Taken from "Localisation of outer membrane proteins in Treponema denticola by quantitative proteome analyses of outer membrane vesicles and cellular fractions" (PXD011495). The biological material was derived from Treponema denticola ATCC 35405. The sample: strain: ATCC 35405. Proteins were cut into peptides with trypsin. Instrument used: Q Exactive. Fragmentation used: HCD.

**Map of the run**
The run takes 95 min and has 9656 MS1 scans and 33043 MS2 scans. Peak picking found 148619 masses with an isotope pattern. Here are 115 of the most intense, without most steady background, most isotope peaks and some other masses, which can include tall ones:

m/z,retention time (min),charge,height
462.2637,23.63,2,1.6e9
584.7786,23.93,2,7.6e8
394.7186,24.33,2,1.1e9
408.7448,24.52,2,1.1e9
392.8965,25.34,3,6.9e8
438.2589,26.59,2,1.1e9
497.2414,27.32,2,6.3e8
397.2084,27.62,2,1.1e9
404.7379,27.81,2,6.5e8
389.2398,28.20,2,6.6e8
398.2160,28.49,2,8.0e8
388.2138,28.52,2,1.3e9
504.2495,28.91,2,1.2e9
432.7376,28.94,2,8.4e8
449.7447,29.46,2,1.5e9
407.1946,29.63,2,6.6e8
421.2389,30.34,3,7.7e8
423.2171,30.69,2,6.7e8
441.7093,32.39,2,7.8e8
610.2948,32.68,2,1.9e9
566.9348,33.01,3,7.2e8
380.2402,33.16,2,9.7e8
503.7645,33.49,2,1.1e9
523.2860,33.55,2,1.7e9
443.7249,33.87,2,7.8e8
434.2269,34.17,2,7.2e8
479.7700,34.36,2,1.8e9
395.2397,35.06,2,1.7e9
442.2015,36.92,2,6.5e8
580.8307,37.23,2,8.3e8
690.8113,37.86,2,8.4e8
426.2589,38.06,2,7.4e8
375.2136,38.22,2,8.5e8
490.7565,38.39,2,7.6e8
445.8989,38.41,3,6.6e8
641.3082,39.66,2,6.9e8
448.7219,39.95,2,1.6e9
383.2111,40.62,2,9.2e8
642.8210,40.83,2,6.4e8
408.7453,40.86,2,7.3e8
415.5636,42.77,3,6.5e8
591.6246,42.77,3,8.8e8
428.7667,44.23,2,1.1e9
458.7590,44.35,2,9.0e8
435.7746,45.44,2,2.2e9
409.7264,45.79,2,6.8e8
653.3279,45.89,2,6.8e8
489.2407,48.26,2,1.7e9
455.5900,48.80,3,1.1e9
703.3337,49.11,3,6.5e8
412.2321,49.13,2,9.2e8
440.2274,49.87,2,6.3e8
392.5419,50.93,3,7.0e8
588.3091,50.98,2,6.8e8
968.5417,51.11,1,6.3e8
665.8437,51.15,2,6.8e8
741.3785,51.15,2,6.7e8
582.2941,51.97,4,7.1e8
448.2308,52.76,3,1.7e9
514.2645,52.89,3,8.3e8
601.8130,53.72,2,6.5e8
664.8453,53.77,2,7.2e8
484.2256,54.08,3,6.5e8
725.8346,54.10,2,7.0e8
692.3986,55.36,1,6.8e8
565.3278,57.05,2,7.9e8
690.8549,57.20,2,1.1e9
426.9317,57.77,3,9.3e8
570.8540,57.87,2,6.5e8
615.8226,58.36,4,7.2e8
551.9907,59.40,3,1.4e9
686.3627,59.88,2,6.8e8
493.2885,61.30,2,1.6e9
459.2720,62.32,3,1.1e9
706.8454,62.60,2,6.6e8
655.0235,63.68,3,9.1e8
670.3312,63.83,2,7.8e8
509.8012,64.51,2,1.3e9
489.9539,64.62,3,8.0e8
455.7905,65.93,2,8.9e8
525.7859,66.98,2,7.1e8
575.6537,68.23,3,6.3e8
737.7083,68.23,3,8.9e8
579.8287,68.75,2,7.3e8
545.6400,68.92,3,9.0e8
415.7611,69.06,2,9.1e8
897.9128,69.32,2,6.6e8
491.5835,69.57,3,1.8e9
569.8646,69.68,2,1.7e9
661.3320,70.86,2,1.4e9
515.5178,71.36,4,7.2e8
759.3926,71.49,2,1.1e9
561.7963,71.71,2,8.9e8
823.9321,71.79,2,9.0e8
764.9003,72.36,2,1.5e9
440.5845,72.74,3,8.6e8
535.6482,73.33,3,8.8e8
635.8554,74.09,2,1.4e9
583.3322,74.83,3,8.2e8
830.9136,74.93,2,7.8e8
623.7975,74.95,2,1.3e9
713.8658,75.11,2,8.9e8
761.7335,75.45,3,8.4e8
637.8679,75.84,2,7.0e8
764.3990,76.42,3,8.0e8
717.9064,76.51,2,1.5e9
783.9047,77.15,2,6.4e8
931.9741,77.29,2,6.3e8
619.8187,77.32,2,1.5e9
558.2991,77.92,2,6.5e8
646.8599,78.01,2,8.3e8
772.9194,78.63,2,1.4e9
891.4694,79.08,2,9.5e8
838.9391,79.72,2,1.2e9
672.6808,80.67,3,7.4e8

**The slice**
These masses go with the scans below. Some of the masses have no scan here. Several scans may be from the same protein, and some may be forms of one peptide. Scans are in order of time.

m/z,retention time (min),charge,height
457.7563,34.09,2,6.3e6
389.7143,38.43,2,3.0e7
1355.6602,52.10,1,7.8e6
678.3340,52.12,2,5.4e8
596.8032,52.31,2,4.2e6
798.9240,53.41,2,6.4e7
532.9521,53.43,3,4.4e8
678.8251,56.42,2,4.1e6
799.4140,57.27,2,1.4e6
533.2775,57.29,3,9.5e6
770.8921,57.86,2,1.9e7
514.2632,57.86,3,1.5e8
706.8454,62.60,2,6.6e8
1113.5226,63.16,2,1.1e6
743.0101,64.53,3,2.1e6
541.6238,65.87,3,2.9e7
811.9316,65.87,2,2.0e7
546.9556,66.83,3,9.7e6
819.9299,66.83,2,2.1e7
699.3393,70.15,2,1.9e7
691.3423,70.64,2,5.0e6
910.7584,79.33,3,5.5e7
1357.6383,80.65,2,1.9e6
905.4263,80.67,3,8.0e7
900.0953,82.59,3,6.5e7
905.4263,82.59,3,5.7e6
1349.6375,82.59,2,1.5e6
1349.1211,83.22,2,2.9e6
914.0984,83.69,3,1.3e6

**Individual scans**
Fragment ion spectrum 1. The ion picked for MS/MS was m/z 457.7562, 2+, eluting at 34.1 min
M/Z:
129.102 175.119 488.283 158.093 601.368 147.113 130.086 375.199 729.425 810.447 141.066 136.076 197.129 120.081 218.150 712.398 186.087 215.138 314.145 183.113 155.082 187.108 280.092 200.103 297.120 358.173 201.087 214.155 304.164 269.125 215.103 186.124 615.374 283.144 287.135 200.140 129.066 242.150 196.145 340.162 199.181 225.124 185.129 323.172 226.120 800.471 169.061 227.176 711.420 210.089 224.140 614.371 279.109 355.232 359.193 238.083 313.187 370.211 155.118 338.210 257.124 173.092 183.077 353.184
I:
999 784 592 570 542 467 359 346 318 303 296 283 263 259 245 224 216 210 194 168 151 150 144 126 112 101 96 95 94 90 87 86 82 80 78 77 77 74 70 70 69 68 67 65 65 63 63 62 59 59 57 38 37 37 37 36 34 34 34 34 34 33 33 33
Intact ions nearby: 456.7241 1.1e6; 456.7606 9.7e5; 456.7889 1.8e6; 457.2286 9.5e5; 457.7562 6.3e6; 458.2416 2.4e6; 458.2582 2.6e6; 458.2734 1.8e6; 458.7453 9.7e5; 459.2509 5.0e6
Potential peptides:
  NAQLLAER	very strong
Identified fragments:
175.119 → y(1)
488.283 → y(4)
158.093 → a(2)
601.368 → y(5)
375.199 → y(3)
729.425 → y(6)
712.398 → y(6)-17
186.087 → b(2)
314.145 → b(3)
200.103 → int(AQ)
297.120 → b(3)-17
358.173 → y(3)-17
201.087 → int(AE)
214.155 → int(QL-28)
304.164 → y(2)
287.135 → y(2)-17
242.150 → int(QL)
199.181 → int(LL-28)
185.129 → int(LA)
800.471 → y(7)
169.061 → b(2)-17
227.176 → int(LL)
711.420 → y(6)-18
355.232 → int(QLL)
313.187 → int(AQL)
173.092 → int(AE-28)
183.077 → int(AE-18)

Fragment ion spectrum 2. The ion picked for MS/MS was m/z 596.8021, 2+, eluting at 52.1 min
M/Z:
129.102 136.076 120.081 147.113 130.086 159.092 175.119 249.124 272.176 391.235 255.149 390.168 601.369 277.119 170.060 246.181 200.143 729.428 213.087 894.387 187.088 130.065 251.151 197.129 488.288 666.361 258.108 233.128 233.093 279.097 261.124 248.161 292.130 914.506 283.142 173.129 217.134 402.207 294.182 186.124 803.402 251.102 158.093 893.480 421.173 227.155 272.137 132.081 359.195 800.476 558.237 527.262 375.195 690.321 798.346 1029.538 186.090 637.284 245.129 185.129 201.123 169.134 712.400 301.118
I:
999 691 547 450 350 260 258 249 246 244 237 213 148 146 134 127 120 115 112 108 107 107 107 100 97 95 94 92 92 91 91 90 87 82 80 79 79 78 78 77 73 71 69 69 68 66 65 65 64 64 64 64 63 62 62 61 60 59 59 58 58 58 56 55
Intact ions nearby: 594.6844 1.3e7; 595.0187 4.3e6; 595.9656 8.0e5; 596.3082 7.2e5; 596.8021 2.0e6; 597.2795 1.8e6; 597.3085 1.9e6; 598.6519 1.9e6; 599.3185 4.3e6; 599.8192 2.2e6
Compared with scan 1, the neutral mass is about 278.09 Da heavier. The peaks in common include that scan's y(1), y(3), y(4), y(5), y(6) and y(7).
Potential peptides:
  YDNAQLLAER	very strong
Identified fragments:
136.076 → Imm-Y
175.119 → y(1)
601.369 → y(5)
729.428 → y(6)
488.288 → y(4)
279.097 → b(2)
914.506 → y(8)
251.102 → a(2)
158.093 → y(1)-17
800.476 → y(7)
375.195 → y(3)
1029.538 → y(9)
712.400 → y(6)-17

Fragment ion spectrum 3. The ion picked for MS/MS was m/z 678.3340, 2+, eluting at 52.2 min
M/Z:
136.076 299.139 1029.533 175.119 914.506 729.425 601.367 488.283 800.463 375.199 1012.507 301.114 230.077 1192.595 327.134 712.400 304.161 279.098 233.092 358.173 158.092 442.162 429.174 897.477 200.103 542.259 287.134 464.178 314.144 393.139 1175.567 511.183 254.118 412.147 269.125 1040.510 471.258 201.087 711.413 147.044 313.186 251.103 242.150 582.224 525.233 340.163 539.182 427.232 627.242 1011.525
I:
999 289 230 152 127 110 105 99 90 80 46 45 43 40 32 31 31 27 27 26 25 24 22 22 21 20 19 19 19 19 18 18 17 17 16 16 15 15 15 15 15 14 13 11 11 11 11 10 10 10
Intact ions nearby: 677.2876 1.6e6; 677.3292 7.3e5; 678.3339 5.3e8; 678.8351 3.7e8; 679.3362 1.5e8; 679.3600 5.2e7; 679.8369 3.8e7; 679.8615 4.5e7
Against scan 2, this peptide measures about 163.06 Da heavier. Recurring here: scan 2's y(1), y(3), y(4), y(5), y(6), y(7), y(8) and y(9). Moved by the same mass: that scan's b(2) to 442.162 (b(3) here).
Potential peptides:
  YYDNAQLLAER	very strong
Identified fragments:
136.076 → Imm-Y
299.139 → a(2)
1029.533 → y(9)
175.119 → y(1)
914.506 → y(8)
729.425 → y(6)
601.367 → y(5)
488.283 → y(4)
800.463 → y(7)
375.199 → y(3)
1012.507 → y(9)-17
301.114 → int(DNA)
230.077 → int(DN)
1192.595 → y(10)
327.134 → b(2)
712.400 → y(6)-17
304.161 → y(2)
279.098 → int(YD)
358.173 → y(3)-17
158.092 → y(1)-17
442.162 → b(3)
429.174 → int(DNAQ)
897.477 → y(8)-17
200.103 → int(AQ)
287.134 → y(2)-17
464.178 → int(YDNA)
314.144 → int(NAQ)
393.139 → int(YDN)
1175.567 → y(10)-17
471.258 → y(4)-17
201.087 → int(AE)
711.413 → y(6)-18
313.186 → int(AQL)
251.103 → int(YD-28)
242.150 → int(QL)
539.182 → b(4)-17
427.232 → int(NAQL)
627.242 → b(5)
1011.525 → y(9)-18

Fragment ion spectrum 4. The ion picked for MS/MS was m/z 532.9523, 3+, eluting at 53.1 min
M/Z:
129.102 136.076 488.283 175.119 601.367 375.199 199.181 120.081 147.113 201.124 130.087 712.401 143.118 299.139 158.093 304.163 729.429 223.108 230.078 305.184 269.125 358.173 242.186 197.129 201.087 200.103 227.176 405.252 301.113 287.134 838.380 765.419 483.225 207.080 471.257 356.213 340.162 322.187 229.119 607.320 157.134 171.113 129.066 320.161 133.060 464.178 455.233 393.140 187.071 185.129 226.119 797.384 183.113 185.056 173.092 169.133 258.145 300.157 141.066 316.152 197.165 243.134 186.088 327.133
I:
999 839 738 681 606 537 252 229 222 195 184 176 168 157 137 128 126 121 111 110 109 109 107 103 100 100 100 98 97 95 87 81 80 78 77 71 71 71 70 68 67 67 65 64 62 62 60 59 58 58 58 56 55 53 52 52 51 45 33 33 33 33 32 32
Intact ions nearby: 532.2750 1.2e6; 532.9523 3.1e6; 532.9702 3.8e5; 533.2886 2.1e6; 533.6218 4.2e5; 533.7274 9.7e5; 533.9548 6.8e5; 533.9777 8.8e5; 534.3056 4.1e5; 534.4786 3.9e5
Against scan 3, this peptide measures about 241.18 Da heavier. Recurring here: scan 3's y(1), y(2), y(3), y(4), y(5) and y(6).
Potential peptides:
  LKYYDNAQLLAER	very strong
Identified fragments:
136.076 → Imm-Y
488.283 → y(4)
175.119 → y(1)
601.367 → y(5)
375.199 → y(3)
199.181 → int(LL-28)
712.401 → y(6)-17
299.139 → int(YY-28)
158.093 → y(1)-17
304.163 → y(2)
729.429 → y(6)
230.078 → int(DN)
358.173 → y(3)-17
242.186 → b(2)
201.087 → int(AE)
200.103 → int(AQ)
227.176 → int(LL)
405.252 → b(3)
301.113 → int(DNA)
287.134 → y(2)-17
471.257 → y(4)-17
356.213 → y(6)-18^2
157.134 → int(LA-28)
464.178 → int(YDNA)
455.233 → int(KYY)
393.140 → int(YDN)
185.129 → int(LA)
797.384 → b(6)
173.092 → int(AE-28)
186.088 → int(NA)
327.133 → int(YY)

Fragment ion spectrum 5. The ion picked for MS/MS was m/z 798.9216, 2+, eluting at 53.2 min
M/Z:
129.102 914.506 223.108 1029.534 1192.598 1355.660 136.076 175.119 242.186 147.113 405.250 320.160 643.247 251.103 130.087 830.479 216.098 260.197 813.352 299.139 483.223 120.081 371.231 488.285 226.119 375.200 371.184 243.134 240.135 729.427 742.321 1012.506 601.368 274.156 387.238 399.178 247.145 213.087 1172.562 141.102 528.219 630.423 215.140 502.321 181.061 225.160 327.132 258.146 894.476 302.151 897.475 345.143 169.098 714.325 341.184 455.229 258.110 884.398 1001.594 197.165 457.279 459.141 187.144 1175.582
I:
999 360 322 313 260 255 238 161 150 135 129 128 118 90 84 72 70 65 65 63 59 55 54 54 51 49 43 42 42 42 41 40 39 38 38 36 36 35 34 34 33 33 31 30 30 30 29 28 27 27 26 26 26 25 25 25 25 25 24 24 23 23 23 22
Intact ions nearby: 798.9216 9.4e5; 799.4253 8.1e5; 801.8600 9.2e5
Same neutral mass as scan 4, at another charge and at about the same time. The peaks in common include scan 4's b(2), b(3), y(1), y(3), y(4), y(5) and y(6).
Potential peptides:
  LKYYDNAQLLAER	very strong
Identified fragments:
914.506 → y(8)
1029.534 → y(9)
1192.598 → y(10)
1355.660 → y(11)
136.076 → Imm-Y
175.119 → y(1)
242.186 → b(2)
405.250 → b(3)
488.285 → y(4)
375.200 → y(3)
729.427 → y(6)
1012.506 → y(9)-17
601.368 → y(5)
387.238 → b(3)-18
225.160 → b(2)-17
897.475 → y(8)-17
455.229 → int(KYY)
1175.582 → y(10)-17

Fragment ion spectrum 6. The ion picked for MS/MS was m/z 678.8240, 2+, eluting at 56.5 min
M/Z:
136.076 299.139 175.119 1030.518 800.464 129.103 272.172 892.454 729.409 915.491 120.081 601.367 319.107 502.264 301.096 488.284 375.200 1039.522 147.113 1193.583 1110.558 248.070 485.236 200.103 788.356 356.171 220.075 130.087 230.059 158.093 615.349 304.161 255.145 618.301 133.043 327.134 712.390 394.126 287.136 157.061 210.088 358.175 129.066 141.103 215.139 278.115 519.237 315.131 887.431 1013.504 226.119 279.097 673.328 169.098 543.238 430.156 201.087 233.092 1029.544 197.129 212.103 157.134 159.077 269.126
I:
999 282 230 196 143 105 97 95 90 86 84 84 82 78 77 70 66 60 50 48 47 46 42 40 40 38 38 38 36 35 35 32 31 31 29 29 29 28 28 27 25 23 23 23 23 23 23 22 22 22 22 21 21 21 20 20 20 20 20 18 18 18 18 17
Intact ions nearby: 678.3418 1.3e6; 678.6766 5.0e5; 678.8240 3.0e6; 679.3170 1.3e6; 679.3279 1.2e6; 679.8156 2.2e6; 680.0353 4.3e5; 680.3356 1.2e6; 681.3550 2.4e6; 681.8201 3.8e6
Relative to scan 3, this peptide measures about 0.98 Da heavier. The peaks in common include that scan's b(2), y(1), y(2), y(3), y(4), y(5) and y(7). Moved by the same mass: scan 3's y(8) to 915.491, y(9) to 1030.518, y(10) to 1193.583.
Potential peptides:
  YYDN[Deamidated]AQLLAER	very strong
Identified fragments:
136.076 → Imm-Y
299.139 → a(2)
175.119 → y(1)
1030.518 → y(9)
800.464 → y(7)
915.491 → y(8)
601.367 → y(5)
488.284 → y(4)
375.200 → y(3)
1193.583 → y(10)
200.103 → int(AQ)
158.093 → y(1)-17
304.161 → y(2)
327.134 → b(2)
394.126 → int(YDN[Deamidated])
287.136 → y(2)-17
358.175 → y(3)-17
315.131 → int(N[Deamidated]AQ)
279.097 → int(YD)
430.156 → int(DN[Deamidated]AQ)
201.087 → int(AE)

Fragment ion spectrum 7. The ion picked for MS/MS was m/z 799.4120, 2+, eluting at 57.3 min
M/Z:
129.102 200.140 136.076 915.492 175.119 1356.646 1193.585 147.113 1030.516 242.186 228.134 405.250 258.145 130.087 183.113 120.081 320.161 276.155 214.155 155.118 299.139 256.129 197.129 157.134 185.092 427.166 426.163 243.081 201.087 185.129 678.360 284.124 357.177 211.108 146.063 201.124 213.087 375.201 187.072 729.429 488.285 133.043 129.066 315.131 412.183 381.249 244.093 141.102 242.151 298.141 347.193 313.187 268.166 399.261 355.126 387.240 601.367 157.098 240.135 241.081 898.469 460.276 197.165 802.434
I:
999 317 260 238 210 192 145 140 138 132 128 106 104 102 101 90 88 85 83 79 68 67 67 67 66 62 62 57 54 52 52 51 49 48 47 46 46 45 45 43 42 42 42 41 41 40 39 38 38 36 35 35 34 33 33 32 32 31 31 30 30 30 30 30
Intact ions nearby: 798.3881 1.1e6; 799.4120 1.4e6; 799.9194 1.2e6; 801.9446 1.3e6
Compared with scan 4, the neutral mass is about 0.97 Da heavier. Shared peaks include that scan's b(2), b(3), y(1), y(3), y(4), y(5) and y(6).
Potential peptides:
  LKYYDN[Deamidated]AQLLAER	strong
Identified fragments:
136.076 → Imm-Y
915.492 → y(8)
175.119 → y(1)
1356.646 → y(11)
1193.585 → y(10)
1030.516 → y(9)
242.186 → b(2)
405.250 → b(3)
375.201 → y(3)
729.429 → y(6)
488.285 → y(4)
315.131 → int(N[Deamidated]AQ)
313.187 → int(AQL)
387.240 → b(3)-18
601.367 → y(5)
898.469 → y(8)-17

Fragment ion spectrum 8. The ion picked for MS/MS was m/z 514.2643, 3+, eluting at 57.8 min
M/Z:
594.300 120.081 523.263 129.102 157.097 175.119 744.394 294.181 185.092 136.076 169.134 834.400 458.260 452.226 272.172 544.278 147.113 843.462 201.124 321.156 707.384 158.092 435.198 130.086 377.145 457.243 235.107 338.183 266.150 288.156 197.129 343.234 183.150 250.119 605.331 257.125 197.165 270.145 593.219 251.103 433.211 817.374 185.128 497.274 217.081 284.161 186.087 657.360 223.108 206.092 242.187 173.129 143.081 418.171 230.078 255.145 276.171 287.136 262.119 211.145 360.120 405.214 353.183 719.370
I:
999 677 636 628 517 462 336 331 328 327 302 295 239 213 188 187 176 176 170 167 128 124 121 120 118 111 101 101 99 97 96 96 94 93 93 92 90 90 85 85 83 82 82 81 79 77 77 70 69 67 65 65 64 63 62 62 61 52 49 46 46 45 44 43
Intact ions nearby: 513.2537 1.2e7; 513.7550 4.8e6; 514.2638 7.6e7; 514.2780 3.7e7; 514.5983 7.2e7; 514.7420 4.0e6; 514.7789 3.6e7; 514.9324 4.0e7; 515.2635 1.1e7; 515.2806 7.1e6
Potential peptides:
  KITDFNDLAANYR	very strong
Identified fragments:
594.300 → y(5)
120.081 → Imm-F
523.263 → y(4)
175.119 → y(1)
136.076 → Imm-Y
834.400 → b(7)
458.260 → b(4)
452.226 → y(3)
321.156 → y(2)-17
707.384 → y(6)
158.092 → y(1)-17
435.198 → y(3)-17
377.145 → int(DFN)
338.183 → y(2)
343.234 → b(3)
605.331 → b(5)
257.125 → int(AAN)
817.374 → b(7)-17
185.128 → int(LA)
217.081 → int(TD)
186.087 → int(AN)
242.187 → b(2)
143.081 → int(AA)
230.078 → int(ND)
262.119 → int(FN)
719.370 → b(6)

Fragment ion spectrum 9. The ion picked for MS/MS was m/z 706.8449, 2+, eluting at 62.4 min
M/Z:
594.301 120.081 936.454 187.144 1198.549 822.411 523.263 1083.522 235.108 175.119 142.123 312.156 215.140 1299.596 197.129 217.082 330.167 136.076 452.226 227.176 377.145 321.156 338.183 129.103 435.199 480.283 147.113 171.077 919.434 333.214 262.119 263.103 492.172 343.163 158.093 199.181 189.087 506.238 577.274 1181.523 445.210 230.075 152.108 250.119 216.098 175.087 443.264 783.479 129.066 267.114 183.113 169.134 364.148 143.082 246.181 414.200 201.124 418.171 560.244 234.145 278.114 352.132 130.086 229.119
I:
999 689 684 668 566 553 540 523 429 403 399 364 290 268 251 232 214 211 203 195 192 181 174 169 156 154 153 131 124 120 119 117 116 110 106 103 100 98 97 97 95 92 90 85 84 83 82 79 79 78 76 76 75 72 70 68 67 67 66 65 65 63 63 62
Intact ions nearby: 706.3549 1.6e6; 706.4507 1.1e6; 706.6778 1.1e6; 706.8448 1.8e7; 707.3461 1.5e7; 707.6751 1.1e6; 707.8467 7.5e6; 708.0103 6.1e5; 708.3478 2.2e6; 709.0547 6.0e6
Relative to scan 8, this peptide measures about 128.10 Da lighter. Shared peaks include that scan's y(1), y(2), y(3), y(4) and y(5). Shifted by that mass: that scan's b(3) to 215.140 (b(2) here), b(4) to 330.167 (b(3) here).
Potential peptides:
  ITDFNDLAANYR	very strong
Identified fragments:
594.301 → y(5)
120.081 → Imm-F
936.454 → y(8)
187.144 → a(2)
1198.549 → y(10)
822.411 → y(7)
523.263 → y(4)
1083.522 → y(9)
235.108 → int(DF-28)
175.119 → y(1)
312.156 → b(3)-18
215.140 → b(2)
1299.596 → y(11)
197.129 → b(2)-18
217.082 → int(TD)
330.167 → b(3)
136.076 → Imm-Y
452.226 → y(3)
377.145 → int(DFN)
321.156 → y(2)-17
338.183 → y(2)
435.199 → y(3)-17
919.434 → y(8)-17
262.119 → int(FN)
263.103 → int(DF)
492.172 → int(DFND)
343.163 → int(NDL)
158.093 → y(1)-17
189.087 → int(TD-28)
506.238 → y(4)-17
577.274 → y(5)-17
1181.523 → y(10)-17
230.075 → int(ND)
250.119 → int(NY-28)
364.148 → int(TDF)
143.082 → int(AA)
414.200 → int(NDLA)
201.124 → int(DL-28)
278.114 → int(NY)
229.119 → int(DL)

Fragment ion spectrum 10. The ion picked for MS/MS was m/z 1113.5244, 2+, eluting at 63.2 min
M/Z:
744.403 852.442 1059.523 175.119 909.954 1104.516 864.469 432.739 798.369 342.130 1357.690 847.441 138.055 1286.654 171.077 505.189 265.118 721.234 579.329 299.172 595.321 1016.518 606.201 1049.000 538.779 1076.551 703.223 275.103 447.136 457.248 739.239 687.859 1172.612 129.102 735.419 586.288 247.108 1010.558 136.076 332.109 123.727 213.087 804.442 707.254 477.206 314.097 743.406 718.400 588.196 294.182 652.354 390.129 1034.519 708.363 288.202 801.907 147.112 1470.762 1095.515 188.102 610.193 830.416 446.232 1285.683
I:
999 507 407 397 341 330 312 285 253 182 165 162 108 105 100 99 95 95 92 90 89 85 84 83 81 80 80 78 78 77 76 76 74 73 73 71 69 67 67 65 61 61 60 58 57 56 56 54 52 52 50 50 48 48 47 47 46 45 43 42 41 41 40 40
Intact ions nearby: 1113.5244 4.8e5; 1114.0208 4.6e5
Potential peptides:
  EYDDTDIANLPDERYQIR	very strong
Identified fragments:
744.403 → y(12)^2
852.442 → y(14)^2
1059.523 → y(8)-17
175.119 → y(1)
909.954 → y(15)^2
1104.516 → parent-18^2
864.469 → y(6)
342.130 → int(PDE)
1357.690 → y(11)-17
847.441 → y(6)-17
1286.654 → y(10)-17
265.118 → a(2)
721.234 → b(6)-18
579.329 → y(4)
299.172 → int(IAN)
595.321 → y(9)^2
606.201 → b(5)-18
1049.000 → y(17)^2
1076.551 → y(8)
275.103 → b(2)-18
447.136 → int(DDTD)
739.239 → b(6)
687.859 → y(11)^2
1172.612 → y(9)-17
735.419 → y(5)
136.076 → Imm-Y
332.109 → int(DDT)
213.087 → int(PD)
314.097 → int(DDT-18)
718.400 → y(5)-17
390.129 → b(3)-18
288.202 → y(2)
801.907 → y(13)^2
1470.762 → y(12)-17
1285.683 → y(10)-18

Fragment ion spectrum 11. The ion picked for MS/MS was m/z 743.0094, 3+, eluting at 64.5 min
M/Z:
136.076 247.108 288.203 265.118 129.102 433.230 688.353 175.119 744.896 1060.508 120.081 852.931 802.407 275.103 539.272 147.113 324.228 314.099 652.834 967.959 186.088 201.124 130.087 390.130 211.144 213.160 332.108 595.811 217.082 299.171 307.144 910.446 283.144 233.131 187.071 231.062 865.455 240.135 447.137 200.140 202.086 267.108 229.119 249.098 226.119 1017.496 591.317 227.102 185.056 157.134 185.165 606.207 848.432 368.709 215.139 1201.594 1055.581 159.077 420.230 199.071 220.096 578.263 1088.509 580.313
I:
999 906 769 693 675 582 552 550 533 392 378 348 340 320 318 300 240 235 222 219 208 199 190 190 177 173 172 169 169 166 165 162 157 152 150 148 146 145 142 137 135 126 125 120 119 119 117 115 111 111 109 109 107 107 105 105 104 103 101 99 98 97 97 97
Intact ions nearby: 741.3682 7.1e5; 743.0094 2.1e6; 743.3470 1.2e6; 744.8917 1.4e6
Relative to scan 10, this peptide measures about 0.97 Da heavier. The peaks in common include scan 10's y(1) and y(2). Shifted by that mass, divided by the ion's charge: that scan's y(4) to 580.313, y(6) to 865.455, y(9)^2 to 595.811, y(11)^2 to 688.353, y(12)^2 to 744.896.
Potential peptides:
  EYDDTDIANLPDERYQ[Deamidated]IR	very strong
Identified fragments:
136.076 → Imm-Y
288.203 → y(2)
265.118 → a(2)
433.230 → y(6)^2
688.353 → y(11)^2
175.119 → y(1)
744.896 → y(12)^2
1060.508 → y(8)-17
852.931 → y(14)^2
802.407 → y(13)^2
275.103 → b(2)-18
539.272 → y(8)^2
314.099 → int(DDT-18)
652.834 → y(10)^2
967.959 → y(16)^2
186.088 → int(AN)
201.124 → int(DI-28)
390.130 → b(3)-18
211.144 → int(LP)
332.108 → int(DDT)
595.811 → y(9)^2
217.082 → int(DT)
299.171 → int(IAN)
910.446 → y(15)^2
231.062 → int(DD)
865.455 → y(6)
447.137 → int(DDTD)
229.119 → int(DI)
606.207 → b(5)-18
848.432 → y(6)-17
368.709 → y(5)^2
199.071 → int(DT-18)
580.313 → y(4)

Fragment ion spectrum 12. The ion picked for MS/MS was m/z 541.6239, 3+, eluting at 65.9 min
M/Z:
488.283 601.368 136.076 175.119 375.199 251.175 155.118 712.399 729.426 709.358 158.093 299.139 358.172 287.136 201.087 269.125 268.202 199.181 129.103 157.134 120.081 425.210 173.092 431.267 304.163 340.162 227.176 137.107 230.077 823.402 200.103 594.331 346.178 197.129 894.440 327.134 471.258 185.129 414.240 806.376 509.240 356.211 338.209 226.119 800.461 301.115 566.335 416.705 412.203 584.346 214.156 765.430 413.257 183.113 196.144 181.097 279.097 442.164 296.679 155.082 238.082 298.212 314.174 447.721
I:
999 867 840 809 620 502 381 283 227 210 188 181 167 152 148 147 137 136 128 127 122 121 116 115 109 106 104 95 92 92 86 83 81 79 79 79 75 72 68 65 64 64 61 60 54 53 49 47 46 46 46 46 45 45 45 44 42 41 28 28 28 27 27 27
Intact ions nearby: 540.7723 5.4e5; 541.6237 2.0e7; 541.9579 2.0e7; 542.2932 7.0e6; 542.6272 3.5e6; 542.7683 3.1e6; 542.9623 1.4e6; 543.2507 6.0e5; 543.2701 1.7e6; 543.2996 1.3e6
Compared with scan 4, this peptide measures about 26.01 Da heavier. The peaks in common include that scan's y(1), y(2), y(3), y(4), y(5) and y(6). Shifted by that mass: that scan's b(2) to 268.202, b(3) to 431.267, b(6) to 823.402.
Potential peptides:
  [Delta:H(2)C(2)]-LKYYDNAQLLAER	strong
Identified fragments:
488.283 → y(4)
601.368 → y(5)
136.076 → Imm-Y
175.119 → y(1)
375.199 → y(3)
251.175 → b(2)-17
712.399 → y(6)-17
729.426 → y(6)
709.358 → b(5)
158.093 → y(1)-17
299.139 → int(YY-28)
358.172 → y(3)-17
287.136 → y(2)-17
201.087 → int(AE)
268.202 → b(2)
199.181 → int(LL-28)
157.134 → int(LA-28)
173.092 → int(AE-28)
431.267 → b(3)
304.163 → y(2)
227.176 → int(LL)
230.077 → int(DN)
823.402 → b(6)
200.103 → int(AQ)
594.331 → b(4)
346.178 → b(5)-18^2
894.440 → b(7)
327.134 → int(YY)
471.258 → y(4)-17
185.129 → int(LA)
414.240 → b(3)-17
806.376 → b(6)-17
356.211 → y(6)-18^2
800.461 → y(7)
301.115 → int(DNA)
566.335 → a(4)
412.203 → b(6)^2
584.346 → y(5)-17
413.257 → b(3)-18
279.097 → int(YD)
442.164 → int(YYD)
298.212 → int(LLA)
314.174 → int(LAE)
447.721 → b(7)^2

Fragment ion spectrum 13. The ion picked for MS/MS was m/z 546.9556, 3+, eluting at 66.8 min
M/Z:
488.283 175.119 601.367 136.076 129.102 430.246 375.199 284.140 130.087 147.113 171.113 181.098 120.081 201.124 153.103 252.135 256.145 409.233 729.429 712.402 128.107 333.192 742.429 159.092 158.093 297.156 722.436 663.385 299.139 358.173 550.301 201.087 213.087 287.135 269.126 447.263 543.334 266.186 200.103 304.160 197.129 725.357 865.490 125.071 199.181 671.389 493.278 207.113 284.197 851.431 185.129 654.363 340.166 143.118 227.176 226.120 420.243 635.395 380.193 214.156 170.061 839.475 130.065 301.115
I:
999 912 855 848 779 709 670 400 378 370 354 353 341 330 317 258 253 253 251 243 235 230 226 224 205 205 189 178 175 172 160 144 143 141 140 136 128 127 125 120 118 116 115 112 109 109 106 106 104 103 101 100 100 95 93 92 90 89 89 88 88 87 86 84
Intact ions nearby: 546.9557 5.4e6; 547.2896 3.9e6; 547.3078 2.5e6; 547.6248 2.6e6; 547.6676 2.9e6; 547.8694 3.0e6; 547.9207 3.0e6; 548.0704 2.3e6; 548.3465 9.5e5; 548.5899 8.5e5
Against scan 4, the neutral mass is about 42.01 Da heavier. The peaks in common include that scan's y(1), y(2), y(3), y(4), y(5) and y(6). Shifted by that mass: scan 4's b(2) to 284.197, b(3) to 447.263.
Potential peptides:
  [Acetyl]-LKYYDNAQLLAER	strong
Identified fragments:
488.283 → y(4)
175.119 → y(1)
601.367 → y(5)
136.076 → Imm-Y
375.199 → y(3)
729.429 → y(6)
712.402 → y(6)-17
128.107 → a(1)
158.093 → y(1)-17
297.156 → b(4)-17^2
358.173 → y(3)-17
201.087 → int(AE)
287.135 → y(2)-17
447.263 → b(3)
266.186 → b(2)-18
200.103 → int(AQ)
304.160 → y(2)
725.357 → b(5)
199.181 → int(LL-28)
284.197 → b(2)
185.129 → int(LA)
227.176 → int(LL)
301.115 → int(DNA)

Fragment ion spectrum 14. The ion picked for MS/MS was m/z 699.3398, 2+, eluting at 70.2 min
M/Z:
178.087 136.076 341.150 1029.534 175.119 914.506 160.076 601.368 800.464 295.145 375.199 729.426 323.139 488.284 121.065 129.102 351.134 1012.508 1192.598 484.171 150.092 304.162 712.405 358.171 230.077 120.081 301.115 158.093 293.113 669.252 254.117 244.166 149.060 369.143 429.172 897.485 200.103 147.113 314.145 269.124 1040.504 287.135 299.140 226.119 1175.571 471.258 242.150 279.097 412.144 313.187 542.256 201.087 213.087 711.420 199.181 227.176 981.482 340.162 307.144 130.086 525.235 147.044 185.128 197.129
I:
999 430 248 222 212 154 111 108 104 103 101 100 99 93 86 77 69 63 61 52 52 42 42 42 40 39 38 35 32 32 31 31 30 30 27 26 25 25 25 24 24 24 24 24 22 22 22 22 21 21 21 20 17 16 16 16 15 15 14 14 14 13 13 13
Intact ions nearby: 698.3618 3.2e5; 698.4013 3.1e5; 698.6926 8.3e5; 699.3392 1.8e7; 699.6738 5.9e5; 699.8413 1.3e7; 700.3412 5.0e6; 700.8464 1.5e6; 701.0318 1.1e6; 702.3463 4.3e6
Relative to scan 3, the neutral mass is about 42.01 Da heavier. Recurring here: that scan's y(3), y(4), y(5), y(6), y(7), y(8), y(9) and y(10). Moved by the same mass: scan 3's b(2) to 369.143, b(3) to 484.171, b(5) to 669.252.
Potential peptides:
  [Acetyl]-YYDNAQLLAER	strong
Identified fragments:
178.087 → a(1)
136.076 → Imm-Y
341.150 → a(2)
1029.534 → y(9)
175.119 → y(1)
914.506 → y(8)
601.368 → y(5)
800.464 → y(7)
375.199 → y(3)
729.426 → y(6)
488.284 → y(4)
351.134 → b(2)-18
1012.508 → y(9)-17
1192.598 → y(10)
484.171 → b(3)
304.162 → y(2)
712.405 → y(6)-17
358.171 → y(3)-17
230.077 → int(DN)
301.115 → int(DNA)
158.093 → y(1)-17
669.252 → b(5)
369.143 → b(2)
429.172 → int(DNAQ)
897.485 → y(8)-17
200.103 → int(AQ)
314.145 → int(NAQ)
287.135 → y(2)-17
1175.571 → y(10)-17
471.258 → y(4)-17
242.150 → int(QL)
279.097 → int(YD)
313.187 → int(AQL)
201.087 → int(AE)
711.420 → y(6)-18
199.181 → int(LL-28)
227.176 → int(LL)
185.128 → int(LA)

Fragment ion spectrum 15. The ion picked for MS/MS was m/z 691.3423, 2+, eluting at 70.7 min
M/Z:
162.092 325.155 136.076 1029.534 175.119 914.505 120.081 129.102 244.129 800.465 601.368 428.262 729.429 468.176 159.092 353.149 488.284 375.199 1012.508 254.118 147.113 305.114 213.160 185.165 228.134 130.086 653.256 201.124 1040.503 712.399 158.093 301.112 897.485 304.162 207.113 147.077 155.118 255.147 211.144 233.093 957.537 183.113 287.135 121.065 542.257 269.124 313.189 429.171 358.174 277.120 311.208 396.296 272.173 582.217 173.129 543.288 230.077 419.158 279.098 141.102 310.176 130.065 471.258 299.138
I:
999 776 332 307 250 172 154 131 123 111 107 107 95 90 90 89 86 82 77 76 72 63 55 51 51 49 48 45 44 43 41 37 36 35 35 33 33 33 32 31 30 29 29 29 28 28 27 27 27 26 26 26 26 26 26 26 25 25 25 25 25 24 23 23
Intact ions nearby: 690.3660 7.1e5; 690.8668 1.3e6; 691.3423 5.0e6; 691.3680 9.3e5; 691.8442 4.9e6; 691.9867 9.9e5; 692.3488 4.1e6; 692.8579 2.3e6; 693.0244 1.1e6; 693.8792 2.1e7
Compared with scan 3, the neutral mass is about 26.02 Da heavier. Shared peaks include scan 3's y(2), y(3), y(4), y(5), y(6), y(7), y(8) and y(9). Shifted by that mass: that scan's b(2) to 353.149, b(3) to 468.176, b(5) to 653.256.
Potential peptides:
  [Delta:H(2)C(2)]-YYDNAQLLAER	strong
Identified fragments:
162.092 → a(1)
325.155 → a(2)
136.076 → Imm-Y
1029.534 → y(9)
175.119 → y(1)
914.505 → y(8)
800.465 → y(7)
601.368 → y(5)
729.429 → y(6)
468.176 → b(3)
353.149 → b(2)
488.284 → y(4)
375.199 → y(3)
1012.508 → y(9)-17
653.256 → b(5)
712.399 → y(6)-17
158.093 → y(1)-17
301.112 → int(DNA)
897.485 → y(8)-17
304.162 → y(2)
287.135 → y(2)-17
313.189 → int(AQL)
429.171 → int(DNAQ)
358.174 → y(3)-17
582.217 → b(4)
230.077 → int(DN)
279.098 → int(YD)
471.258 → y(4)-17

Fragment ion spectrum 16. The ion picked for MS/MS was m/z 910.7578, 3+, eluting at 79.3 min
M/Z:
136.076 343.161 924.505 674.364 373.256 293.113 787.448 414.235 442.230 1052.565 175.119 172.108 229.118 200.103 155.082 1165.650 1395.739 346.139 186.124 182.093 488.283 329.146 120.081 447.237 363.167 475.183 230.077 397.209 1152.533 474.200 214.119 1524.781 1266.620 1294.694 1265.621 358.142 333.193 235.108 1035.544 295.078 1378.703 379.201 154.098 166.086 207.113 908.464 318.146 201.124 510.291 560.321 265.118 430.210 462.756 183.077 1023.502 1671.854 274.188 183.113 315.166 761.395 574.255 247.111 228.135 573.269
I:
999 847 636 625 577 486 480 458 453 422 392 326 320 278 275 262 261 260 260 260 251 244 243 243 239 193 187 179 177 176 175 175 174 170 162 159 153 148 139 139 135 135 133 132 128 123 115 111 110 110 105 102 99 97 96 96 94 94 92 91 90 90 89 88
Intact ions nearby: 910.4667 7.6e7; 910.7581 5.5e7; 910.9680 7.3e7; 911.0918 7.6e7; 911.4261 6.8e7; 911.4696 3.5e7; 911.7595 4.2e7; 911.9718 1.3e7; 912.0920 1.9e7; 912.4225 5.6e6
Potential peptides:
  QAYEVM[Oxidation]M[Oxidation]SSFETEIQHLWDVVR	very strong
Identified fragments:
136.076 → Imm-Y
924.505 → y(7)
674.364 → y(5)
373.256 → y(3)
293.113 → int(YE)
787.448 → y(6)
1052.565 → y(8)
175.119 → y(1)
172.108 → a(2)
200.103 → b(2)
1165.650 → y(9)
1395.739 → y(11)
346.139 → b(3)-17
182.093 → b(2)-18
488.283 → y(4)
120.081 → Imm-F
363.167 → b(3)
475.183 → b(4)-17
474.200 → b(4)-18
1524.781 → y(12)
1294.694 → y(10)
235.108 → int(AY)
1035.544 → y(8)-17
295.078 → int(M[Oxidation]M[Oxidation])
1378.703 → y(11)-17
207.113 → int(AY-28)
265.118 → int(YE-28)
462.756 → y(7)^2
183.077 → b(2)-17
1671.854 → y(13)
274.188 → y(2)
574.255 → b(5)-17
247.111 → int(VM[Oxidation])
573.269 → b(5)-18
Likely interfering peptide: LDNVIIEDFSNLNWK, charge 2, m/z 910.47; its peaks: b(2) 229.118, y(2) 333.193, b(3) 343.161, b(4) 442.230, y(3) 447.237, y(4) 560.321, y(6) 761.395, y(7) 908.464, y(9) 1152.533, y(10) 1265.621

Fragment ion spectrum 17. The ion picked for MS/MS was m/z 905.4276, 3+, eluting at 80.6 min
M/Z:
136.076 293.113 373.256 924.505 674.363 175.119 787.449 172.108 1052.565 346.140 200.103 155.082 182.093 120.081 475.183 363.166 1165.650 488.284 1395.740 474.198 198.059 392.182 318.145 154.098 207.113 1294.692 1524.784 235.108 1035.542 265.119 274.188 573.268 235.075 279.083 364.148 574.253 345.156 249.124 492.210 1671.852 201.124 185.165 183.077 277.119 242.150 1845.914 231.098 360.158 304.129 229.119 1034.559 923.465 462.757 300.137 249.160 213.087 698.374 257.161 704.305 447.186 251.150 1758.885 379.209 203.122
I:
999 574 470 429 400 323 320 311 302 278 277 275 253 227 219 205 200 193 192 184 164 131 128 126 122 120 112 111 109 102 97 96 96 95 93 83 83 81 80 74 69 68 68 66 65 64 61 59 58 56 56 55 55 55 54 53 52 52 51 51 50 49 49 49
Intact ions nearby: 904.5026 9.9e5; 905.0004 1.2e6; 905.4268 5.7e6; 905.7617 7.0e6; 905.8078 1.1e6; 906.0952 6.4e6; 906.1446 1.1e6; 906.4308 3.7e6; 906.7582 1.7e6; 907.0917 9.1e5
Against scan 16, this peptide measures about 15.99 Da lighter. Shared peaks include scan 16's y(7), y(7)^2, y(8), y(9), y(10), y(11), y(12) and y(13).
Potential peptides:
  QAYEVMM[Oxidation]SSFETEIQHLWDVVR	strong
  QAYEVM[Oxidation]MSSFETEIQHLWDVVR	very weak
Identified fragments, taking the likeliest candidate:
136.076 → Imm-Y
293.113 → int(YE)
373.256 → y(3)
924.505 → y(7)
674.363 → y(5)
175.119 → y(1)
787.449 → y(6)
172.108 → a(2)
1052.565 → y(8)
346.140 → b(3)-17
200.103 → b(2)
182.093 → b(2)-18
120.081 → Imm-F
475.183 → b(4)-17
363.166 → b(3)
1165.650 → y(9)
488.284 → y(4)
1395.740 → y(11)
474.198 → b(4)-18
392.182 → int(YEV)
207.113 → int(AY-28)
1294.692 → y(10)
1524.784 → y(12)
235.108 → int(AY)
1035.542 → y(8)-17
265.119 → int(YE-28)
274.188 → y(2)
573.268 → b(5)-18
235.075 → int(M[Oxidation]S)
279.083 → int(MM[Oxidation])
364.148 → int(AYE)
574.253 → b(5)-17
345.156 → b(3)-18
249.124 → int(FE-28)
492.210 → b(4)
1671.852 → y(13)
201.124 → int(EV-28)
183.077 → b(2)-17
277.119 → int(FE)
242.150 → int(IQ)
1845.914 → y(15)
231.098 → int(ET)
360.158 → int(EVM)
229.119 → int(EV)
1034.559 → y(8)-18
923.465 → y(15)^2
462.757 → y(7)^2
213.087 → int(ET-18)
698.374 → y(11)^2
257.161 → y(2)-17
704.305 → b(6)-18
251.150 → int(HL)
1758.885 → y(14)
379.209 → int(IQH)

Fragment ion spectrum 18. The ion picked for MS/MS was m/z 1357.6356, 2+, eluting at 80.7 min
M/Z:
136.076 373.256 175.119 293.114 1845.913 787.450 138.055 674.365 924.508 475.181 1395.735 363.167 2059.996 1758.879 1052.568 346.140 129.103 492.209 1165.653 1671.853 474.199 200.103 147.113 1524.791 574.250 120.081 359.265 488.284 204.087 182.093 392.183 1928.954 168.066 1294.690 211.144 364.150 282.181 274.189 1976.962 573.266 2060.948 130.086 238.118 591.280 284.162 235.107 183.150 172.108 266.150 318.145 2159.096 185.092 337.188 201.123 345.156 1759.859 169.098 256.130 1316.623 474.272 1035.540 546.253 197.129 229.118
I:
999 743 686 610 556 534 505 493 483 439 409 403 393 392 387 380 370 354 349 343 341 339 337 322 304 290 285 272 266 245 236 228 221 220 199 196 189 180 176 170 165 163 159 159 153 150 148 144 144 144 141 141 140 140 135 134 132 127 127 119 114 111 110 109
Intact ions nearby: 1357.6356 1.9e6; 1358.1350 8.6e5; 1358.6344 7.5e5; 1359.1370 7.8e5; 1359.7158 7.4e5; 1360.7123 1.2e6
The same neutral mass as scan 17, in a different charge state and at about the same time. A modification may sit on another residue here, which would move the fragments between the two sites. Shared peaks include that scan's y(8), y(9), y(10), y(11), y(12), y(13), y(14) and y(15).
Potential peptides:
  QAYEVM[Oxidation]MSSFETEIQHLWDVVR	strong
  QAYEVMM[Oxidation]SSFETEIQHLWDVVR	very weak
Identified fragments, taking the likeliest candidate:
136.076 → Imm-Y
373.256 → y(3)
175.119 → y(1)
293.114 → int(YE)
1845.913 → y(15)
787.450 → y(6)
674.365 → y(5)
924.508 → y(7)
475.181 → b(4)-17
1395.735 → y(11)
363.167 → b(3)
2059.996 → y(17)-64
1758.879 → y(14)
1052.568 → y(8)
346.140 → b(3)-17
492.209 → b(4)
1165.653 → y(9)
1671.853 → y(13)
474.199 → b(4)-18
200.103 → b(2)
1524.791 → y(12)
574.250 → b(5)-17
120.081 → Imm-F
488.284 → y(4)
182.093 → b(2)-18
392.183 → int(YEV)
1294.690 → y(10)
364.150 → int(AYE)
274.189 → y(2)
1976.962 → y(16)
573.266 → b(5)-18
591.280 → b(5)
235.107 → int(AY)
172.108 → a(2)
201.123 → int(EV-28)
345.156 → b(3)-18
1035.540 → y(8)-17
229.118 → int(EV)

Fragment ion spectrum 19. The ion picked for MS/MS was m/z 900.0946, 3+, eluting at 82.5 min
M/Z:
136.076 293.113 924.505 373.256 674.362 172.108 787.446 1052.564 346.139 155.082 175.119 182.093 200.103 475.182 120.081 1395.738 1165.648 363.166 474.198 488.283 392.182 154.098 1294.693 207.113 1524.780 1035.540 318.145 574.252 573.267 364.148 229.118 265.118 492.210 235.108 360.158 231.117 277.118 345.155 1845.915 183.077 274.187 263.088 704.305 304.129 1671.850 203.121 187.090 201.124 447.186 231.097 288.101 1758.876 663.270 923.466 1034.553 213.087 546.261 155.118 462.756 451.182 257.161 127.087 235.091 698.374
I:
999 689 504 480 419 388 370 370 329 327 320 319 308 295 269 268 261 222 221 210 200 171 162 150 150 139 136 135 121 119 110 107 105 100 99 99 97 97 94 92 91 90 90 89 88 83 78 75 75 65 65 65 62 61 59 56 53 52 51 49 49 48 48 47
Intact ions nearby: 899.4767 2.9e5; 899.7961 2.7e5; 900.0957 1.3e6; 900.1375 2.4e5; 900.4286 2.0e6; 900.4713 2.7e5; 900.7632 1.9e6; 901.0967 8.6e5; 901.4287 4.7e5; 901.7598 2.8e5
Relative to scan 18, the neutral mass is about 15.99 Da lighter. The peaks in common include that scan's y(8), y(9), y(10), y(11), y(12), y(13), y(14) and y(15).
Potential peptides:
  QAYEVMMSSFETEIQHLWDVVR	very strong
Identified fragments:
136.076 → Imm-Y
293.113 → int(YE)
924.505 → y(7)
373.256 → y(3)
674.362 → y(5)
172.108 → a(2)
787.446 → y(6)
1052.564 → y(8)
346.139 → b(3)-17
175.119 → y(1)
182.093 → b(2)-18
200.103 → b(2)
475.182 → b(4)-17
120.081 → Imm-F
1395.738 → y(11)
1165.648 → y(9)
363.166 → b(3)
474.198 → b(4)-18
488.283 → y(4)
392.182 → int(YEV)
1294.693 → y(10)
207.113 → int(AY-28)
1524.780 → y(12)
1035.540 → y(8)-17
574.252 → b(5)-17
573.267 → b(5)-18
364.148 → int(AYE)
229.118 → int(EV)
265.118 → int(YE-28)
492.210 → b(4)
235.108 → int(AY)
360.158 → int(EVM)
231.117 → int(VM)
277.118 → int(FE)
345.155 → b(3)-18
1845.915 → y(15)
183.077 → b(2)-17
274.187 → y(2)
263.088 → int(MM)
704.305 → b(6)-18
1671.850 → y(13)
203.121 → int(VM-28)
201.124 → int(EV-28)
231.097 → int(ET)
1758.876 → y(14)
923.466 → y(15)^2
1034.553 → y(8)-18
213.087 → int(ET-18)
462.756 → y(7)^2
451.182 → int(SSFE)
257.161 → y(2)-17
698.374 → y(11)^2

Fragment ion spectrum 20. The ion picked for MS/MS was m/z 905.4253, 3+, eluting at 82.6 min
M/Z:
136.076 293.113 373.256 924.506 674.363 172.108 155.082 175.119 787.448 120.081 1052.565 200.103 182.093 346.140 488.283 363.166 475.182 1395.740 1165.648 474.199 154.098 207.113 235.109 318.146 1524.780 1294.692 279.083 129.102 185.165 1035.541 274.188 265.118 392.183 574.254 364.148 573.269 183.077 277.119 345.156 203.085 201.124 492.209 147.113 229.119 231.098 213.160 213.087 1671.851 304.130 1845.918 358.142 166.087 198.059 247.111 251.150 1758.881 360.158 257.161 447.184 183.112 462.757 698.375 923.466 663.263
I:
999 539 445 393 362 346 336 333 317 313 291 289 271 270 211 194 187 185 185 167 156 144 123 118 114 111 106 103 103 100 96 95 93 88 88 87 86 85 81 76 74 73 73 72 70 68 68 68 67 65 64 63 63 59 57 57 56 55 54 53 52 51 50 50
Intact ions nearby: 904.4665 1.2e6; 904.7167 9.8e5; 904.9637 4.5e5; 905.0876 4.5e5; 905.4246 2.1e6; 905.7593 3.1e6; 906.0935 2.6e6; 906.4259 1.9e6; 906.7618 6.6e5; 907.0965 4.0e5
Same neutral mass as scan 18, at another charge, but 2 min later. A modification may sit on another residue here, which would move the fragments between the two sites. Shared peaks include that scan's y(8), y(9), y(10), y(11), y(12), y(13), y(14) and y(15).
Potential peptides:
  QAYEVMM[Oxidation]SSFETEIQHLWDVVR	weak
  QAYEVM[Oxidation]MSSFETEIQHLWDVVR	weak
Identified fragments, taking the likeliest candidate:
136.076 → Imm-Y
293.113 → int(YE)
373.256 → y(3)
924.506 → y(7)
674.363 → y(5)
172.108 → a(2)
175.119 → y(1)
787.448 → y(6)
120.081 → Imm-F
1052.565 → y(8)
200.103 → b(2)
182.093 → b(2)-18
346.140 → b(3)-17
488.283 → y(4)
363.166 → b(3)
475.182 → b(4)-17
1395.740 → y(11)
1165.648 → y(9)
474.199 → b(4)-18
207.113 → int(AY-28)
235.109 → int(AY)
1524.780 → y(12)
1294.692 → y(10)
279.083 → int(MM[Oxidation])
1035.541 → y(8)-17
274.188 → y(2)
265.118 → int(YE-28)
392.183 → int(YEV)
574.254 → b(5)-17
364.148 → int(AYE)
573.269 → b(5)-18
183.077 → b(2)-17
277.119 → int(FE)
345.156 → b(3)-18
201.124 → int(EV-28)
492.209 → b(4)
229.119 → int(EV)
231.098 → int(ET)
213.087 → int(ET-18)
1671.851 → y(13)
1845.918 → y(15)
251.150 → int(HL)
1758.881 → y(14)
360.158 → int(EVM)
257.161 → y(2)-17
462.757 → y(7)^2
698.375 → y(11)^2
923.466 → y(15)^2

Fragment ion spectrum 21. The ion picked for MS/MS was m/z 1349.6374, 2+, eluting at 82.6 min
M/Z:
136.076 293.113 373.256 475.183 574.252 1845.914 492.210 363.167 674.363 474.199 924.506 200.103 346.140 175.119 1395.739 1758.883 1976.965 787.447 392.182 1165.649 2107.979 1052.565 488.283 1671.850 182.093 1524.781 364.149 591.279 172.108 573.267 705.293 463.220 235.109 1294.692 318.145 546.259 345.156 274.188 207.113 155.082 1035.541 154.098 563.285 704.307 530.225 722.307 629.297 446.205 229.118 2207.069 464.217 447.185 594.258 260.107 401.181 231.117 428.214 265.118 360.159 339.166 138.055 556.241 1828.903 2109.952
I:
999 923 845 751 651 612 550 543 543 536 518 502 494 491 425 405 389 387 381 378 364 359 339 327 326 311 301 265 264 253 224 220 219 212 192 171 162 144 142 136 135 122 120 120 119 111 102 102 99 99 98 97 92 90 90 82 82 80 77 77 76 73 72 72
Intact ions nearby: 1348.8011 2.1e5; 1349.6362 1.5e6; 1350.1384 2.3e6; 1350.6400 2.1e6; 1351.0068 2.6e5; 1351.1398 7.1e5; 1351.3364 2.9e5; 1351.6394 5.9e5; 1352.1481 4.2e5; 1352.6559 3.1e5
Same neutral mass as scan 19, in a different charge state and at about the same time. Recurring here: that scan's y(8), y(9), y(10), y(11), y(12), y(13), y(14) and y(15).
Potential peptides:
  QAYEVMMSSFETEIQHLWDVVR	very strong
Identified fragments:
136.076 → Imm-Y
293.113 → int(YE)
373.256 → y(3)
475.183 → b(4)-17
574.252 → b(5)-17
1845.914 → y(15)
492.210 → b(4)
363.167 → b(3)
674.363 → y(5)
474.199 → b(4)-18
924.506 → y(7)
200.103 → b(2)
346.140 → b(3)-17
175.119 → y(1)
1395.739 → y(11)
1758.883 → y(14)
1976.965 → y(16)
787.447 → y(6)
392.182 → int(YEV)
1165.649 → y(9)
2107.979 → y(17)
1052.565 → y(8)
488.283 → y(4)
1671.850 → y(13)
182.093 → b(2)-18
1524.781 → y(12)
364.149 → int(AYE)
591.279 → b(5)
172.108 → a(2)
573.267 → b(5)-18
705.293 → b(6)-17
463.220 → int(AYEV)
235.109 → int(AY)
1294.692 → y(10)
345.156 → b(3)-18
274.188 → y(2)
207.113 → int(AY-28)
1035.541 → y(8)-17
563.285 → a(5)
704.307 → b(6)-18
229.118 → int(EV)
2207.069 → y(18)
464.217 → a(4)
401.181 → int(WDV)
231.117 → int(VM)
265.118 → int(YE-28)
360.159 → int(EVM)
1828.903 → y(15)-17

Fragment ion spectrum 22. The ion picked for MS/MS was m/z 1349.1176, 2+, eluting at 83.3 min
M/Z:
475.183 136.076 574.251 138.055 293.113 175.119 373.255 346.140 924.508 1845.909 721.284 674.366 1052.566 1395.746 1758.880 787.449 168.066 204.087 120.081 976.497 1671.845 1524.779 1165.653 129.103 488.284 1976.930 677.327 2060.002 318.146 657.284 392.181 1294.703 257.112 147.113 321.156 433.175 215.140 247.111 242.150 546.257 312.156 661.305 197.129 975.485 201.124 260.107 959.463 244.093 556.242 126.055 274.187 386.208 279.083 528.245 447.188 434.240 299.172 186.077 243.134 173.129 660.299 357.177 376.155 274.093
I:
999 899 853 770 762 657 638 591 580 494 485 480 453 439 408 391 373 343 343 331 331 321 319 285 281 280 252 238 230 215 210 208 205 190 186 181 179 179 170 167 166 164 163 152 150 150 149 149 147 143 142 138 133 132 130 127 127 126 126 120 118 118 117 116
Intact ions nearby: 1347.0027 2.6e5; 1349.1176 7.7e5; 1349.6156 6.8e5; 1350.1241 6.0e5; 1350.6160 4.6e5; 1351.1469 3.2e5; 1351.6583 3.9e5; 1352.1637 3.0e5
Compared with scan 18, this peptide measures about 17.04 Da lighter. Shared peaks include that scan's y(9), y(10), y(11), y(12), y(13), y(14), y(15) and y(16). Moved by the same mass: that scan's b(3) to 346.140, b(4) to 475.183, b(5) to 574.251.
Potential peptides:
  [Gln->pyro-Glu]-QAYEVM[Oxidation]MSSFETEIQHLWDVVR	strong
Identified fragments:
475.183 → b(4)
136.076 → Imm-Y
574.251 → b(5)
293.113 → int(YE)
175.119 → y(1)
373.255 → y(3)
346.140 → b(3)
924.508 → y(7)
1845.909 → y(15)
721.284 → b(6)
674.366 → y(5)
1052.566 → y(8)
1395.746 → y(11)
1758.880 → y(14)
787.449 → y(6)
120.081 → Imm-F
1671.845 → y(13)
1524.779 → y(12)
1165.653 → y(9)
488.284 → y(4)
1976.930 → y(16)
2060.002 → y(17)-64
318.146 → a(3)
657.284 → b(6)-64
392.181 → int(YEV)
1294.703 → y(10)
215.140 → int(EI-28)
247.111 → int(VM[Oxidation])
242.150 → int(IQ)
546.257 → a(5)
556.242 → b(5)-18
274.187 → y(2)
279.083 → int(M[Oxidation]M)
447.188 → a(4)
243.134 → int(EI)
376.155 → int(EVM[Oxidation])

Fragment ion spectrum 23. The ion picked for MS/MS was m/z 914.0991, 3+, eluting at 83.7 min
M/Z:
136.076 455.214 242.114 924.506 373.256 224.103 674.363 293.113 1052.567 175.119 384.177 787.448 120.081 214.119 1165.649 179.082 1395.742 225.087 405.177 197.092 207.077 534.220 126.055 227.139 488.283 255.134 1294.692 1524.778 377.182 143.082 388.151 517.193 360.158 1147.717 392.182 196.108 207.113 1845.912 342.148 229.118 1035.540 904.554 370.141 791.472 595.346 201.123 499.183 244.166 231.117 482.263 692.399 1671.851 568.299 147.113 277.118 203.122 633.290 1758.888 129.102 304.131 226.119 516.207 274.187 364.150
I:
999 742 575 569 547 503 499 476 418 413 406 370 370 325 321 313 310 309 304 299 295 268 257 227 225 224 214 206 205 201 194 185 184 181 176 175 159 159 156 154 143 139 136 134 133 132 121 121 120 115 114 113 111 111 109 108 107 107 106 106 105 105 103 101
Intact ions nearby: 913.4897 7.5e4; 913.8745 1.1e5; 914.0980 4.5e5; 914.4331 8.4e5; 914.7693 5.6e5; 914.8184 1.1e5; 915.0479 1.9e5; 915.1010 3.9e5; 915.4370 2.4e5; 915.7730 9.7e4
Against scan 19, this peptide measures about 42.01 Da heavier. The peaks in common include that scan's y(8), y(9), y(10), y(11), y(12), y(13), y(14) and y(15). Moved by the same mass: scan 19's b(2) to 242.114, b(3) to 405.177, b(4) to 534.220.
Potential peptides:
  [Acetyl]-QAYEVMMSSFETEIQHLWDVVR	moderate
Identified fragments:
136.076 → Imm-Y
242.114 → b(2)
924.506 → y(7)
373.256 → y(3)
224.103 → b(2)-18
674.363 → y(5)
293.113 → int(YE)
1052.567 → y(8)
175.119 → y(1)
787.448 → y(6)
120.081 → Imm-F
214.119 → a(2)
1165.649 → y(9)
1395.742 → y(11)
225.087 → b(2)-17
405.177 → b(3)
534.220 → b(4)
488.283 → y(4)
1294.692 → y(10)
1524.778 → y(12)
377.182 → a(3)
143.082 → a(1)
388.151 → b(3)-17
517.193 → b(4)-17
360.158 → int(EVM)
392.182 → int(YEV)
1845.912 → y(15)
342.148 → int(EVM-18)
229.118 → int(EV)
1035.540 → y(8)-17
201.123 → int(EV-28)
231.117 → int(VM)
1671.851 → y(13)
277.118 → int(FE)
203.122 → int(VM-28)
633.290 → b(5)
1758.888 → y(14)
516.207 → b(4)-18
274.187 → y(2)
364.150 → int(AYE)

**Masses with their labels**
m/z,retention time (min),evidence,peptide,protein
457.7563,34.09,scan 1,NAQLLAER,cfpA
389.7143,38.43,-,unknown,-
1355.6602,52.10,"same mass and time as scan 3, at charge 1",YYDNAQLLAER,cfpA
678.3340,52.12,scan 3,YYDNAQLLAER,cfpA
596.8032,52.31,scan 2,YDNAQLLAER,cfpA
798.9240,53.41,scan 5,LKYYDNAQLLAER,cfpA
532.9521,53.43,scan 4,LKYYDNAQLLAER,cfpA
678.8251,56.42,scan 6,YYDN[Deamidated]AQLLAER,cfpA
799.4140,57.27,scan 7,LKYYDN[Deamidated]AQLLAER,cfpA
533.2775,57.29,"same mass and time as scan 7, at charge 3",LKYYDN[Deamidated]AQLLAER,cfpA
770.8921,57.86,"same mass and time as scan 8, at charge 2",KITDFNDLAANYR,cfpA
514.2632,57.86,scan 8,KITDFNDLAANYR,cfpA
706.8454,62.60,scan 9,ITDFNDLAANYR,cfpA
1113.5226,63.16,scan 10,EYDDTDIANLPDERYQIR,cfpA
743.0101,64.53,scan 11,EYDDTDIANLPDERYQ[Deamidated]IR,cfpA
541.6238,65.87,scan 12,[Delta:H(2)C(2)]-LKYYDNAQLLAER,cfpA
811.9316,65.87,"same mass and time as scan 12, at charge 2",[Delta:H(2)C(2)]-LKYYDNAQLLAER,cfpA
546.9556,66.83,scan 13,[Acetyl]-LKYYDNAQLLAER,cfpA
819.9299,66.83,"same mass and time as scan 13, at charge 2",[Acetyl]-LKYYDNAQLLAER,cfpA
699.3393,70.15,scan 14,[Acetyl]-YYDNAQLLAER,cfpA
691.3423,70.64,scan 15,[Delta:H(2)C(2)]-YYDNAQLLAER,cfpA
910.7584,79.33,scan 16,QAYEVM[Oxidation]M[Oxidation]SSFETEIQHLWDVVR,cfpA
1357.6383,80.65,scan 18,QAYEVM[Oxidation]MSSFETEIQHLWDVVR (site uncertain),cfpA
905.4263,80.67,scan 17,QAYEVMM[Oxidation]SSFETEIQHLWDVVR (site uncertain),cfpA
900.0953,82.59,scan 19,QAYEVMMSSFETEIQHLWDVVR,cfpA
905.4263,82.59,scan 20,QAYEVMM[Oxidation]SSFETEIQHLWDVVR (site uncertain),cfpA
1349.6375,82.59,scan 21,QAYEVMMSSFETEIQHLWDVVR,cfpA
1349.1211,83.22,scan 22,[Gln->pyro-Glu]-QAYEVM[Oxidation]MSSFETEIQHLWDVVR,cfpA
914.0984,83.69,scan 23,[Acetyl]-QAYEVMMSSFETEIQHLWDVVR (uncertain),"cfpA, if the peptide is right"

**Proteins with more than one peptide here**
- Scans 1, 2, 3, 4, 5, 6, 7, 8, 9, 10, 11, 12, 13, 14, 15, 16, 17, 18, 19, 20, 21 and 22: 8 peptides of Cytoplasmic filament protein A (cfpA, Q73PF7). These scans cover residues 372-424 and 435-447 of its 682 residues. Scan 23 may belong here too.